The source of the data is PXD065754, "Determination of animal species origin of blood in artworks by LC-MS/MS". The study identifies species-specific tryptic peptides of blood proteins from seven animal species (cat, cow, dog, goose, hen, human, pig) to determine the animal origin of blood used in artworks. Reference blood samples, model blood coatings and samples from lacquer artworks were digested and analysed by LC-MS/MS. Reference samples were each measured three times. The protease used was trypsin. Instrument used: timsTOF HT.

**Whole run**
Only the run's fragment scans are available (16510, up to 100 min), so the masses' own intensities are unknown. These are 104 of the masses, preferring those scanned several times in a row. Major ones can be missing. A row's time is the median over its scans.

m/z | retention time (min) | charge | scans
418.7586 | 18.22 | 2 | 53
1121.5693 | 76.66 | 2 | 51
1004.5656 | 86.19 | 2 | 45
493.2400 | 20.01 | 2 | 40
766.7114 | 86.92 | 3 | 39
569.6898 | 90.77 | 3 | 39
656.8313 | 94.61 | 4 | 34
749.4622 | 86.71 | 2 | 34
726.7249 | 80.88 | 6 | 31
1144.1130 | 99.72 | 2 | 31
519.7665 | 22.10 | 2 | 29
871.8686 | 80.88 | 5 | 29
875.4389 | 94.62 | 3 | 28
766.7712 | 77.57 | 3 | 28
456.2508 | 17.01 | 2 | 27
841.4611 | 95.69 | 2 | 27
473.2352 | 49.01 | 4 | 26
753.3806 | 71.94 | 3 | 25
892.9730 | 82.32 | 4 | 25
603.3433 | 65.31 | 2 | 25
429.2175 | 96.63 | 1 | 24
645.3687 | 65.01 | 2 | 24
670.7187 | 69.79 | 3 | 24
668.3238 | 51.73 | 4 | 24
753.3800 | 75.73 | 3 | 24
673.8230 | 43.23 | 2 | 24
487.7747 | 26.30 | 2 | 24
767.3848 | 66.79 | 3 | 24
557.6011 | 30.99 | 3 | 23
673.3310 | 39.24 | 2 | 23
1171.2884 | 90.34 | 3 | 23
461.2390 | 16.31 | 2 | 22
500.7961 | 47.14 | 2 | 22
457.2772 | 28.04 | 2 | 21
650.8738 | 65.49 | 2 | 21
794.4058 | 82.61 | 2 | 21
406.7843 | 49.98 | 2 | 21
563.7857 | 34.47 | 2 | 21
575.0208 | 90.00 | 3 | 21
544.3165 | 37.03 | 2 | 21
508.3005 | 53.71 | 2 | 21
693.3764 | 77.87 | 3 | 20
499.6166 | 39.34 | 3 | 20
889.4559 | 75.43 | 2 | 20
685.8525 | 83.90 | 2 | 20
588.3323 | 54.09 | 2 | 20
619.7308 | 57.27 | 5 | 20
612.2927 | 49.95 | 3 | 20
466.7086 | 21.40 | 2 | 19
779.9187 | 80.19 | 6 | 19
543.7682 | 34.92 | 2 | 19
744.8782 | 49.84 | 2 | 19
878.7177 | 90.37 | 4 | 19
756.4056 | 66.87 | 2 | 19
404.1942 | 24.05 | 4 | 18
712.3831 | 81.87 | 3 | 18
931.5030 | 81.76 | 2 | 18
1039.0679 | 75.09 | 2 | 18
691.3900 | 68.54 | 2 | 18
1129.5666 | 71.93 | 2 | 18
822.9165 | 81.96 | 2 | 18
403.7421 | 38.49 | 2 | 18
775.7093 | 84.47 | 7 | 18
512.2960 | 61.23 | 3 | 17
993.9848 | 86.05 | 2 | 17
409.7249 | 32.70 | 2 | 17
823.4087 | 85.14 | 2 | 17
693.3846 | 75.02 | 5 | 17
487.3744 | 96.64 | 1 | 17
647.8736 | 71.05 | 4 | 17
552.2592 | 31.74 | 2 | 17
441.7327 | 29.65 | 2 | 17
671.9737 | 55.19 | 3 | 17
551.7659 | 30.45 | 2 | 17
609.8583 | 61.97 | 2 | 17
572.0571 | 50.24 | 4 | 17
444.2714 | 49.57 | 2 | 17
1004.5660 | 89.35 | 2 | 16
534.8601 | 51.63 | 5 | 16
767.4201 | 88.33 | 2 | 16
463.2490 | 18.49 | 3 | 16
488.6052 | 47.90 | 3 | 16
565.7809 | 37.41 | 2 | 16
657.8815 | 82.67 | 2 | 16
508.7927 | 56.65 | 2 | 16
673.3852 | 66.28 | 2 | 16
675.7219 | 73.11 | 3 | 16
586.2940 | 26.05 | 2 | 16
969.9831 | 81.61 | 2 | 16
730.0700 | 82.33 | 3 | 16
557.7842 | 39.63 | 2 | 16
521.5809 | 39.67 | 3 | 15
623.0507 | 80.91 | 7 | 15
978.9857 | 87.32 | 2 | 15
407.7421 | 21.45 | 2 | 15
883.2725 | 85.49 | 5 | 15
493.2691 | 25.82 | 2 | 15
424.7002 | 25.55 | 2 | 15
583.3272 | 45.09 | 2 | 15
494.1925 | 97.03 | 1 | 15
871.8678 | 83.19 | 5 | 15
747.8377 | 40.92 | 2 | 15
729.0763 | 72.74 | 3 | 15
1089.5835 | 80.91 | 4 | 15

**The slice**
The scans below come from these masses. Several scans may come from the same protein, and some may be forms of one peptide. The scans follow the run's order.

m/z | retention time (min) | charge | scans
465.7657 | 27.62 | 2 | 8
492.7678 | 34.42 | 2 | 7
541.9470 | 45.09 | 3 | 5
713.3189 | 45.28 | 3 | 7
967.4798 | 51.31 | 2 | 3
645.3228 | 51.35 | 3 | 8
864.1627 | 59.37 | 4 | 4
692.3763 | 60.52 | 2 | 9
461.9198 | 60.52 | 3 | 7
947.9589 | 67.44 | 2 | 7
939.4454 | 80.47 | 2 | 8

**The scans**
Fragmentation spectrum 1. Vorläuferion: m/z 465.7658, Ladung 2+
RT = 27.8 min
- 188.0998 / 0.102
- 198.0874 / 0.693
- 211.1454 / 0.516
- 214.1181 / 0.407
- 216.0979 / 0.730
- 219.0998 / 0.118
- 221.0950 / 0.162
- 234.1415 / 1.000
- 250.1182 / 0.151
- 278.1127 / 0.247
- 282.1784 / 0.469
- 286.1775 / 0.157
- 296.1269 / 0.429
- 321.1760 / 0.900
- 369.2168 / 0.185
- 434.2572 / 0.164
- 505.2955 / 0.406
Identified fragments:
mz,ion
234.1415,y(2)
321.1760,y(3)
434.2572,y(4)
505.2955,y(5)
216.0979,b(2)
198.0874,b(2)-H2O
296.1269,b(3)-NH3
188.0998,a(2)
282.1784,int. PIA
Likeliest peptide: QSPIAISSK [confident, 99%]
From: Carbonic anhydrase (A0A8B9E0K2)

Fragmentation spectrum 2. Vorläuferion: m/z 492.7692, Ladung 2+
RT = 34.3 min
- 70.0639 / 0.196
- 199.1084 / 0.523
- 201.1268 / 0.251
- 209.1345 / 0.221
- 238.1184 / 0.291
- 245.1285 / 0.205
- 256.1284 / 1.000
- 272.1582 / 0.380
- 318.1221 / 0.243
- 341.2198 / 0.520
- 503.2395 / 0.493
Identified fragments:
mz,ion
503.2395,y(4)
199.1084,b(2)
256.1284,b(3)
318.1221,y(2)-NH3
238.1184,b(3)-H2O
272.1582,int. TGL
70.0639,imm P
Likeliest peptide: PTGLLPAC[+57.0215]R [likely, 65%] or something unlisted [unlikely, 35%]
From: Carbonic anhydrase (A0A8B9E0K2), if the peptide is right

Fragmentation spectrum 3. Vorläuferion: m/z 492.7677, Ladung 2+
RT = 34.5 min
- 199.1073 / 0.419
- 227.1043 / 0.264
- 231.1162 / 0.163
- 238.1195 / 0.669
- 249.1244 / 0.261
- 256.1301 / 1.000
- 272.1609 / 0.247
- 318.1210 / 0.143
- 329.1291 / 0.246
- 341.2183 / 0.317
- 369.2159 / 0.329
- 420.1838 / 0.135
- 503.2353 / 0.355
Identified fragments:
mz,ion
503.2353,y(4)
199.1073,b(2)
256.1301,b(3)
369.2159,b(4)
318.1210,y(2)-NH3
238.1195,b(3)-H2O
341.2183,a(4)
272.1609,int. TGL
329.1291,int. PAC[+57.0215]
Likeliest peptide: PTGLLPAC[+57.0215]R [confident, 98%]
From: Carbonic anhydrase (A0A8B9E0K2)

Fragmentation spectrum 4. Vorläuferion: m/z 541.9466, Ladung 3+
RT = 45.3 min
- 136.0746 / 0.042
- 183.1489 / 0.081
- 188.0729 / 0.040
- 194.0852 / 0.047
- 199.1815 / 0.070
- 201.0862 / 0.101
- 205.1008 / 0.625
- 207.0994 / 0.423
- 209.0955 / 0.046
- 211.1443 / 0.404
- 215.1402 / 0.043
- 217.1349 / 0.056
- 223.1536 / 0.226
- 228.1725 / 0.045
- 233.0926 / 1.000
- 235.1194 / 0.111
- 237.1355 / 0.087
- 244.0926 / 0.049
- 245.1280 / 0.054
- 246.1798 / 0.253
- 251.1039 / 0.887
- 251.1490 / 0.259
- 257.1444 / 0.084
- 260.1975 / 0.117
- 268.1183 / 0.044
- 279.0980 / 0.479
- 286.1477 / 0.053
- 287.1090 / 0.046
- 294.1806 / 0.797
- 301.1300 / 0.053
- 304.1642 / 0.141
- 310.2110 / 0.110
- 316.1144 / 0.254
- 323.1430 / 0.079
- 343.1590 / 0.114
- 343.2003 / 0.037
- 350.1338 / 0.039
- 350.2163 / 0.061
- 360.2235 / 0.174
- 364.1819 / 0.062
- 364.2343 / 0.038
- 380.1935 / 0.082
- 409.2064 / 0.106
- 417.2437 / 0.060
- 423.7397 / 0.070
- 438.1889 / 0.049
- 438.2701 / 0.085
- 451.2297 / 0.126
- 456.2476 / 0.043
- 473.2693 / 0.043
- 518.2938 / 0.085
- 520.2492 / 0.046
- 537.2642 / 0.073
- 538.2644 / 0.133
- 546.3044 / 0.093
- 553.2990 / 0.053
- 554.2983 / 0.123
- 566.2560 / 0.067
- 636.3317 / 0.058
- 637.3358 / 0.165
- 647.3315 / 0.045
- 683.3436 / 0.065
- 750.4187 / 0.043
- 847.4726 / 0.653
Identified fragments:
mz,ion
246.1798,y(2)
360.2235,y(3)
546.3044,y(4)
279.0980,b(2)
350.1338,b(3)
228.1725,y(2)-H2O
343.2003,y(3)-NH3
251.1039,a(2)
136.0746,imm Y
Likeliest peptide: YDAELHIVHWNVK [probable, 90%]
From: Carbonic anhydrase (A0A8B9E0K2)

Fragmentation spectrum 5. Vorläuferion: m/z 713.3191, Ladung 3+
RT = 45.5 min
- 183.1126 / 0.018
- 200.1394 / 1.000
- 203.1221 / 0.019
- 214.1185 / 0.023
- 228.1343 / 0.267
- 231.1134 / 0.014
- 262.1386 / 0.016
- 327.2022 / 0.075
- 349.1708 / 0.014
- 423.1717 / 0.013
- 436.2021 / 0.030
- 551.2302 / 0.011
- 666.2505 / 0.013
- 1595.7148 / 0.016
Identified fragments:
mz,ion
262.1386,y(2)
349.1708,y(3)
436.2021,y(4)
551.2302,y(5)
666.2505,y(6)
228.1343,b(2)
327.2022,b(3)
200.1394,a(2)
214.1185,int. VN
423.1717,int. NNGH
Likeliest peptide: NIVNNGHSFNVEFDDSSDK [probable, 90%]
From: Carbonic anhydrase (A0A8B9E0K2)

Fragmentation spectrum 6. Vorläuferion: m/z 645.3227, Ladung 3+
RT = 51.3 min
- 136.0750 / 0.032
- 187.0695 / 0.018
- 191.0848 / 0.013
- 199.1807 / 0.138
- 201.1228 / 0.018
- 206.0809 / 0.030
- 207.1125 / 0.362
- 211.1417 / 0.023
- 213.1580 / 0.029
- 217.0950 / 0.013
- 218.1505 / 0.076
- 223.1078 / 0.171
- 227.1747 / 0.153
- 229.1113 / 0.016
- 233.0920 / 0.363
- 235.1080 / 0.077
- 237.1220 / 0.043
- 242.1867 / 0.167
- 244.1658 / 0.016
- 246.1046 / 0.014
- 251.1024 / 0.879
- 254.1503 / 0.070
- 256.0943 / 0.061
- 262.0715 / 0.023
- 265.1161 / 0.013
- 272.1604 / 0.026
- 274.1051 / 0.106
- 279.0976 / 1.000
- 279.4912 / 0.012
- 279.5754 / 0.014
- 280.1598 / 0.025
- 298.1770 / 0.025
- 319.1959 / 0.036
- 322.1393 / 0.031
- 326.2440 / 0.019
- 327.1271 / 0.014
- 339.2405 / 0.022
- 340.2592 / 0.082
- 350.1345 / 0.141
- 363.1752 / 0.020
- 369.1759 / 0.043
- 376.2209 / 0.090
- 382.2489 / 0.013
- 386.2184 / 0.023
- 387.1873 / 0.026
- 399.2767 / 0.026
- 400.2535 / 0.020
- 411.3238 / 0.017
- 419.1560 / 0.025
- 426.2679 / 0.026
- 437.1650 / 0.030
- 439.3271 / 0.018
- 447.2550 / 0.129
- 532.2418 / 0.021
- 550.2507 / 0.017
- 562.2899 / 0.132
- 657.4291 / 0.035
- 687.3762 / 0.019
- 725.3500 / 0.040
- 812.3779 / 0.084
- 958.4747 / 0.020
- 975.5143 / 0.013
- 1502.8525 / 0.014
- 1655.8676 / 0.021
Identified fragments:
mz,ion
218.1505,y(2)
319.1959,y(3)
376.2209,y(4)
447.2550,y(5)
562.2899,y(6)
725.3500,y(7)
363.1752,y(7)^2
812.3779,y(8)
1655.8676,y(16)
279.0976,b(2)
350.1345,b(3)
437.1650,b(4)
550.2507,b(5)
975.5143,b(9)
201.1228,y(2)-NH3
419.1560,b(4)-H2O
532.2418,b(5)-H2O
958.4747,b(9)-NH3
251.1024,a(2)
322.1393,a(3)
187.0695,int. DA
207.1125,int. SF-CO
217.0950,int. SF-H2O
235.1080,int. SF
242.1867,int. LK
254.1503,int. ASL-H2O
256.0943,int. DAS-H2O
272.1604,int. ASL
274.1051,int. DAS
298.1770,int. PLS
339.2405,int. LKP
387.1873,int. DASL
400.2535,int. ASLK
426.2679,int. SLKP
136.0750,imm Y
Likeliest peptide: YDASLKPLSFSYDAGTAK [confident, 99%]
From: Carbonic anhydrase (A0A8B9E0K2)

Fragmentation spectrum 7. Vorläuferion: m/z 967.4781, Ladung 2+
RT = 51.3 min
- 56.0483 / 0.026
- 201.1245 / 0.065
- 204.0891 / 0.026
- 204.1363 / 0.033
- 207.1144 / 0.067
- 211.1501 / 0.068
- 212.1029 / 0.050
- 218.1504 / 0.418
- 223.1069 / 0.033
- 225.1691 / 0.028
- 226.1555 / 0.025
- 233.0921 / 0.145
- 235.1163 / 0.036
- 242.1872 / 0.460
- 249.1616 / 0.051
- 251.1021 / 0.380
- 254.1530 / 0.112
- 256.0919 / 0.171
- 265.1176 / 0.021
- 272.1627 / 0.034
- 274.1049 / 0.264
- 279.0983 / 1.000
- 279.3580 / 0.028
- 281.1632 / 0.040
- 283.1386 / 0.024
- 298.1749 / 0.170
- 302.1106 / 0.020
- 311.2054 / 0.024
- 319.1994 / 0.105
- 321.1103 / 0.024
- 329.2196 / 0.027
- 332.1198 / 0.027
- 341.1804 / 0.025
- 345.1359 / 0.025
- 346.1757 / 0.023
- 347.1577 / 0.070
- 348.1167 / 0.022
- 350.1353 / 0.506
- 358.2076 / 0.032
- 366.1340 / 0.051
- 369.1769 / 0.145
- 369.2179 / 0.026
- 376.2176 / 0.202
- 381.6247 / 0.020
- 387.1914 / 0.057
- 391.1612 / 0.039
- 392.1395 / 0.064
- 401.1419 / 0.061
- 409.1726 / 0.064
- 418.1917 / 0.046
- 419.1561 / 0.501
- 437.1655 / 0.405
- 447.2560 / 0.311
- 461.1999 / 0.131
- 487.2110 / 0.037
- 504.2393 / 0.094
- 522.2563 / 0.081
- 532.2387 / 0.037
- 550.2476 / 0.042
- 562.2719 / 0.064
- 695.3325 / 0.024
Same neutral mass as scan 6, at another charge and at about the same time. Recurring here: scan 6's b(2), b(3), b(4), b(5), y(2), y(3), y(4) and y(5).
Identified fragments:
mz,ion
218.1504,y(2)
319.1994,y(3)
376.2176,y(4)
447.2560,y(5)
279.0983,b(2)
350.1353,b(3)
437.1655,b(4)
550.2476,b(5)
201.1245,y(2)-NH3
358.2076,y(4)-H2O
332.1198,b(3)-H2O
419.1561,b(4)-H2O
532.2387,b(5)-H2O
251.1021,a(2)
409.1726,a(4)
522.2563,a(5)
226.1555,int. KP
242.1872,int. LK
256.0919,int. DAS-H2O
272.1627,int. ASL
274.1049,int. DAS
298.1749,int. PLS
311.2054,int. SLK-H2O
329.2196,int. SLK
Likeliest peptide: YDASLKPLSFSYDAGTAK [probable, 90%]
From: Carbonic anhydrase (A0A8B9E0K2)

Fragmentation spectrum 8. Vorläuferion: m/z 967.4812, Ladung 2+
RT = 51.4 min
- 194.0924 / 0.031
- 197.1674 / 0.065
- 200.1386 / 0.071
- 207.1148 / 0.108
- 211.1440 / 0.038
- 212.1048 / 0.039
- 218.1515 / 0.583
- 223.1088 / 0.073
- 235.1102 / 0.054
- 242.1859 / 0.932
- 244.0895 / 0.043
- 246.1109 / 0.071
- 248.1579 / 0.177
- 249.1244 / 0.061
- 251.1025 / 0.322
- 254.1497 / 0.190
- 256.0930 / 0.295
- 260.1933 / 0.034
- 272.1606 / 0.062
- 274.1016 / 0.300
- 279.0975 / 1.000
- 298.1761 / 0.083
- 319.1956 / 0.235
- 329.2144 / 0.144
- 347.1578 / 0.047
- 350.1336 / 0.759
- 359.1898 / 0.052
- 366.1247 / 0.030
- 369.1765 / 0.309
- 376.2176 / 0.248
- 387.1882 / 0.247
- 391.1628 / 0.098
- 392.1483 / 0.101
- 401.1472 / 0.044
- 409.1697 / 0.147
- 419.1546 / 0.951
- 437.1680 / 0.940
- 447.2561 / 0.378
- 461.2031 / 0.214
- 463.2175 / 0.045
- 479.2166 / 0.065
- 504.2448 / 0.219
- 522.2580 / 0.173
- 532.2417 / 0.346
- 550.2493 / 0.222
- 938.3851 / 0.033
The same neutral mass as scan 6, at another charge and at about the same time. Recurring here: that scan's b(2), b(3), b(4), b(5), y(2), y(3), y(4) and y(5).
Identified fragments:
mz,ion
218.1515,y(2)
319.1956,y(3)
376.2176,y(4)
447.2561,y(5)
279.0975,b(2)
350.1336,b(3)
437.1680,b(4)
550.2493,b(5)
200.1386,y(2)-H2O
359.1898,y(4)-NH3
419.1546,b(4)-H2O
532.2417,b(5)-H2O
251.1025,a(2)
409.1697,a(4)
522.2580,a(5)
211.1440,int. PL
242.1859,int. LK
254.1497,int. ASL-H2O
256.0930,int. DAS-H2O
272.1606,int. ASL
274.1016,int. DAS
298.1761,int. PLS
387.1882,int. DASL
Likeliest peptide: YDASLKPLSFSYDAGTAK [probable, 90%]
From: Carbonic anhydrase (A0A8B9E0K2)

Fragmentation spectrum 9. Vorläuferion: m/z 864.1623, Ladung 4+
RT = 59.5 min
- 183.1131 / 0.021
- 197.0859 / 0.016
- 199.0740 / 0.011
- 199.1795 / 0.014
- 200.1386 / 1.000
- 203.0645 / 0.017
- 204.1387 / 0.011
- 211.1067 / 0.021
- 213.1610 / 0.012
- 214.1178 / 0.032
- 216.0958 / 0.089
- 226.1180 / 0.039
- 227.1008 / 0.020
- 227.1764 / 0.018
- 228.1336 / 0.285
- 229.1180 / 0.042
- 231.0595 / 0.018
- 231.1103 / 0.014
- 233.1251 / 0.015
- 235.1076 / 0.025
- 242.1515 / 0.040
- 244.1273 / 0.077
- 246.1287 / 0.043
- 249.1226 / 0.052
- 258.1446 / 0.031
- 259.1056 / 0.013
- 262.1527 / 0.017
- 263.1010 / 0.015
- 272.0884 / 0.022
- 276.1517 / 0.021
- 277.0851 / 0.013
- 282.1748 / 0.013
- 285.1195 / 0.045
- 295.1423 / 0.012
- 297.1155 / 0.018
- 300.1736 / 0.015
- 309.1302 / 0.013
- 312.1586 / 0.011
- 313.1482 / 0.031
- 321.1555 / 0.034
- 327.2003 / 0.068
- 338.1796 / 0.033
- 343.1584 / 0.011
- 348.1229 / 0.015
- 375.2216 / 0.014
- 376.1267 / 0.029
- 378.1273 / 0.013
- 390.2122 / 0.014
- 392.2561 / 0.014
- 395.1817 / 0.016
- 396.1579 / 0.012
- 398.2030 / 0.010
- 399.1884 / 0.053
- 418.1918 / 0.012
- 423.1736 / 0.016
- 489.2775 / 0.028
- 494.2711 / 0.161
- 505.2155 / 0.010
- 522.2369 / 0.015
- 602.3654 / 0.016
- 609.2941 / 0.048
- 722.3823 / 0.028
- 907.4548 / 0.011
Identified fragments:
mz,ion
338.1796,y(2)
494.2711,y(4)
609.2941,y(5)
722.3823,y(6)
907.4548,y(9)
228.1336,b(2)
327.2003,b(3)
321.1555,y(2)-NH3
211.1067,b(2)-NH3
200.1386,a(2)
203.0645,int. DS
214.1178,int. VN
229.1180,int. VE
231.0595,int. DD
235.1076,int. SF
244.1273,int. DK
263.1010,int. FD
309.1302,int. NGH
343.1584,int. NVE
378.1273,int. FDD
396.1579,int. NGHS
418.1918,int. SSDK
423.1736,int. NNGH
Likeliest peptide: NIVNNGHSFNVEFDDSSDKSVLQGGALDGVYR [possible, 60%] or something unlisted [possible, 40%]
From: Carbonic anhydrase (A0A8B9E0K2), if the peptide is right

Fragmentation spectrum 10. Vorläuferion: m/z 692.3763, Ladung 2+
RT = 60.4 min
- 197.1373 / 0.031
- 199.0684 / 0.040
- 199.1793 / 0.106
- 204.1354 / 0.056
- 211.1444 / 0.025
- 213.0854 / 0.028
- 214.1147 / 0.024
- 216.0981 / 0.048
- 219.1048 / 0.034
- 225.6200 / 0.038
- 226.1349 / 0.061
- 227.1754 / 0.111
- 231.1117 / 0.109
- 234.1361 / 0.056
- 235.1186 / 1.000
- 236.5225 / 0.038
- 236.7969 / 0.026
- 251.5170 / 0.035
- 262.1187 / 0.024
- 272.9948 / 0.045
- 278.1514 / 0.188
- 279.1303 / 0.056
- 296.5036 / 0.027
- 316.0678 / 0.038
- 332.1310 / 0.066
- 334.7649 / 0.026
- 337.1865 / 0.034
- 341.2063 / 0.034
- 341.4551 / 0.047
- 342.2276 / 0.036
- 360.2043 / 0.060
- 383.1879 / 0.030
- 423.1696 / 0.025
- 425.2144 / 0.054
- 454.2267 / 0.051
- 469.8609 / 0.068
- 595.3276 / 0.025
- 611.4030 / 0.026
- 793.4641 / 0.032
Identified fragments:
mz,ion
278.1514,y(2)
425.2144,y(3)
595.3276,y(5)
793.4641,y(7)
235.1186,b(2)
332.1310,b(3)-H2O
213.0854,int. PD
454.2267,int. PDGLA
Likeliest peptide: HPDGLAVVGIFMK [probable, 90%]
From: Carbonic anhydrase (A0A8B9E0K2)

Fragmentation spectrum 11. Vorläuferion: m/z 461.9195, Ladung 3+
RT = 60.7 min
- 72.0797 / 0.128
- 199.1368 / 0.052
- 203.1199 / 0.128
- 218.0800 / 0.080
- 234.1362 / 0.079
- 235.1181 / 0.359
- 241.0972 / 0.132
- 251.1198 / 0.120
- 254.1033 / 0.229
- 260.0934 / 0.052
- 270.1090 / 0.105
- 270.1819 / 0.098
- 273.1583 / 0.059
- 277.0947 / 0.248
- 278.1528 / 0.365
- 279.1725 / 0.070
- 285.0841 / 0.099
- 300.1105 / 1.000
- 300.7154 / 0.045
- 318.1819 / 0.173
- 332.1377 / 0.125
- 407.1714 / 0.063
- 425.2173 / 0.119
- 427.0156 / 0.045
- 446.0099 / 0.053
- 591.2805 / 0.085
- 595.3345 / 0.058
The same neutral mass as scan 10, at another charge and at about the same time. Shared peaks include that scan's b(2), y(2), y(3) and y(5).
Identified fragments:
mz,ion
278.1528,y(2)
425.2173,y(3)
595.3345,y(5)
235.1181,b(2)
407.1714,b(4)
591.2805,b(6)
332.1377,b(3)-H2O
270.1090,int. PDG
270.1819,int. AVV
318.1819,int. GIF
72.0797,imm V
Likeliest peptide: HPDGLAVVGIFMK [confident, 99%]
From: Carbonic anhydrase (A0A8B9E0K2)

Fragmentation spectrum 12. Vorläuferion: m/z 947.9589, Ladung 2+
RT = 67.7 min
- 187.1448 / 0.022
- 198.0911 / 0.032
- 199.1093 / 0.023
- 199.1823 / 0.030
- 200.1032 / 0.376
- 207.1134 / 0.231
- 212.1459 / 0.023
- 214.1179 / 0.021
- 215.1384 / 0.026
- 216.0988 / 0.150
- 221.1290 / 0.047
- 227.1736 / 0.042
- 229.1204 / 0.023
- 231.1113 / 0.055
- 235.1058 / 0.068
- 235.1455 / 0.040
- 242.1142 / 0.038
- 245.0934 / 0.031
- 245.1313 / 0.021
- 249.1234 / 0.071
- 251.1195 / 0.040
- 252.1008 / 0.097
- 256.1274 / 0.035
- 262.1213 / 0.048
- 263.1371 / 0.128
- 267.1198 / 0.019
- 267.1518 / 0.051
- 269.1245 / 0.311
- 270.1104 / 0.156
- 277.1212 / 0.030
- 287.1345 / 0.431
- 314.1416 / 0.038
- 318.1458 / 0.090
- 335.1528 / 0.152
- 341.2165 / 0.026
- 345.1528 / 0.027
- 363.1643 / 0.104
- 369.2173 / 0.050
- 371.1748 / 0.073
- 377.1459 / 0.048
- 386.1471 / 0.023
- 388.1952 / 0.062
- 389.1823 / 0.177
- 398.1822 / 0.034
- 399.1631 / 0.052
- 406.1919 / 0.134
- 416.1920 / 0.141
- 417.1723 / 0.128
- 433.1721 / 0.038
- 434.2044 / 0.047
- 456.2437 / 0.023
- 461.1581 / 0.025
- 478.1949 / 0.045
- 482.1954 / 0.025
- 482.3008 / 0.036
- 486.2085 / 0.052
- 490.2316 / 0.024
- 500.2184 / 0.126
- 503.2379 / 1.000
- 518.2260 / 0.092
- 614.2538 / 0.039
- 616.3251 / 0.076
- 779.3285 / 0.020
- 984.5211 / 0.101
Identified fragments:
mz,ion
335.1528,y(2)
406.1919,y(3)
503.2379,y(4)
616.3251,y(5)
984.5211,y(9)
200.1032,b(2)
287.1345,b(3)
434.2044,b(4)
486.2085,y(4)-NH3
269.1245,b(3)-H2O
270.1104,b(3)-NH3
416.1920,b(4)-H2O
417.1723,b(4)-NH3
518.2260,b(5)-NH3
779.3285,b(7)-NH3
199.1093,int. PT
199.1823,int. LL-CO
207.1134,int. SF-CO
216.0988,int. TN
221.1290,int. FT-CO
227.1736,int. LL
231.1113,int. FT-H2O
235.1058,int. SF
249.1234,int. FT
256.1274,int. PTG
262.1213,int. NF
363.1643,int. FTN
377.1459,int. NFD
478.1949,int. TNFD
482.3008,int. PTGLL
Likeliest peptide: QASFTNFDPTGLLPAC[+57.0215]R [confident, 99%]
From: Carbonic anhydrase (A0A8B9E0K2)

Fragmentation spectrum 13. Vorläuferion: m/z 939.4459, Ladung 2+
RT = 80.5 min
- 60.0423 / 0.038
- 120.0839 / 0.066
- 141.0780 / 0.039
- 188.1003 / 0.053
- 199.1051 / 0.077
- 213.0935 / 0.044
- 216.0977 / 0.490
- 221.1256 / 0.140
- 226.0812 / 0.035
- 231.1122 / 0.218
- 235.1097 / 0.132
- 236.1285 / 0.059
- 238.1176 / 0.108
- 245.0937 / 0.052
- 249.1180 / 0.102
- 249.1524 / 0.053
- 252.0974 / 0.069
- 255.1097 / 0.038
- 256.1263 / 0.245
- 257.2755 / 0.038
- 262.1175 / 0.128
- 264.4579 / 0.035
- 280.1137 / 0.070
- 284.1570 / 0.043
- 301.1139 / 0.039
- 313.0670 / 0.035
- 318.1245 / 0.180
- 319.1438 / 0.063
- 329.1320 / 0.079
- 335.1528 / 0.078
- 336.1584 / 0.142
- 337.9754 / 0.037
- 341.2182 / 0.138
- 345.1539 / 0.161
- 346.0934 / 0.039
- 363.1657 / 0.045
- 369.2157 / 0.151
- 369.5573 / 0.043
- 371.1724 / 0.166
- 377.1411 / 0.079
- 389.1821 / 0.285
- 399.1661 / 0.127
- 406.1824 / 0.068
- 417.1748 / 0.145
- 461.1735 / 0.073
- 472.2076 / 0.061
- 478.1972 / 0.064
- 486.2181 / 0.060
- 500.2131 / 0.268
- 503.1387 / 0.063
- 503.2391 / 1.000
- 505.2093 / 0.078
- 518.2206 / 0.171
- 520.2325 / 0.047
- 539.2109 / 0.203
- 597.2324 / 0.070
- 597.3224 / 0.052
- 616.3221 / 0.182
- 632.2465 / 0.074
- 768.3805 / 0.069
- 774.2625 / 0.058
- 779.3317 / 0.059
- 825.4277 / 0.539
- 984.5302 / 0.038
Compared with scan 12, this peptide measures about 17.03 Da lighter. Shared peaks include scan 12's y(2), y(3), y(4), y(5) and y(9). Shifted by that mass: that scan's b(4) to 417.1748.
Identified fragments:
mz,ion
335.1528,y(2)
406.1824,y(3)
503.2391,y(4)
616.3221,y(5)
984.5302,y(9)
417.1748,b(4)
518.2206,b(5)
779.3317,b(7)
318.1245,y(2)-NH3
486.2181,y(4)-NH3
252.0974,b(3)-H2O
399.1661,b(4)-H2O
500.2131,b(5)-H2O
389.1821,a(4)
238.1176,int. PTG-H2O
256.1263,int. PTG
345.1539,int. FTN-H2O
363.1657,int. FTN
377.1411,int. NFD
Likeliest peptide: [-17.0265]-QASFTNFDPTGLLPAC[+57.0215]R [confident, 99%]
From: Carbonic anhydrase (A0A8B9E0K2)

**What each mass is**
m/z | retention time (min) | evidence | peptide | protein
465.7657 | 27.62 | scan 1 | QSPIAISSK | Carbonic anhydrase (A0A8B9E0K2)
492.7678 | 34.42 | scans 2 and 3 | PTGLLPAC[+57.0215]R | Carbonic anhydrase (A0A8B9E0K2)
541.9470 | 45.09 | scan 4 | YDAELHIVHWNVK | Carbonic anhydrase (A0A8B9E0K2)
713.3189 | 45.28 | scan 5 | NIVNNGHSFNVEFDDSSDK | Carbonic anhydrase (A0A8B9E0K2)
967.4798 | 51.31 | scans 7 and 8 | YDASLKPLSFSYDAGTAK | Carbonic anhydrase (A0A8B9E0K2)
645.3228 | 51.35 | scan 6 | YDASLKPLSFSYDAGTAK | Carbonic anhydrase (A0A8B9E0K2)
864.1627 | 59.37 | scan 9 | NIVNNGHSFNVEFDDSSDKSVLQGGALDGVYR (uncertain) | Carbonic anhydrase (A0A8B9E0K2), if the peptide is right
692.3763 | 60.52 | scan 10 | HPDGLAVVGIFMK | Carbonic anhydrase (A0A8B9E0K2)
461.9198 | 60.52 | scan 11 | HPDGLAVVGIFMK | Carbonic anhydrase (A0A8B9E0K2)
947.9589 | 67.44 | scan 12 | QASFTNFDPTGLLPAC[+57.0215]R | Carbonic anhydrase (A0A8B9E0K2)
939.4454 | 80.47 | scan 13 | [-17.0265]-QASFTNFDPTGLLPAC[+57.0215]R | Carbonic anhydrase (A0A8B9E0K2)

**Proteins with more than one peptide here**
- Scans 1, 3, 4, 5, 6, 7, 8, 10, 11, 12 and 13: 7 peptides of Carbonic anhydrase (A0A8B9E0K2). These scans cover residues 50-58, 62-98, 136-148, 158-170 and 194-210 of its 282 residues. Scans 2 and 9 may belong here too.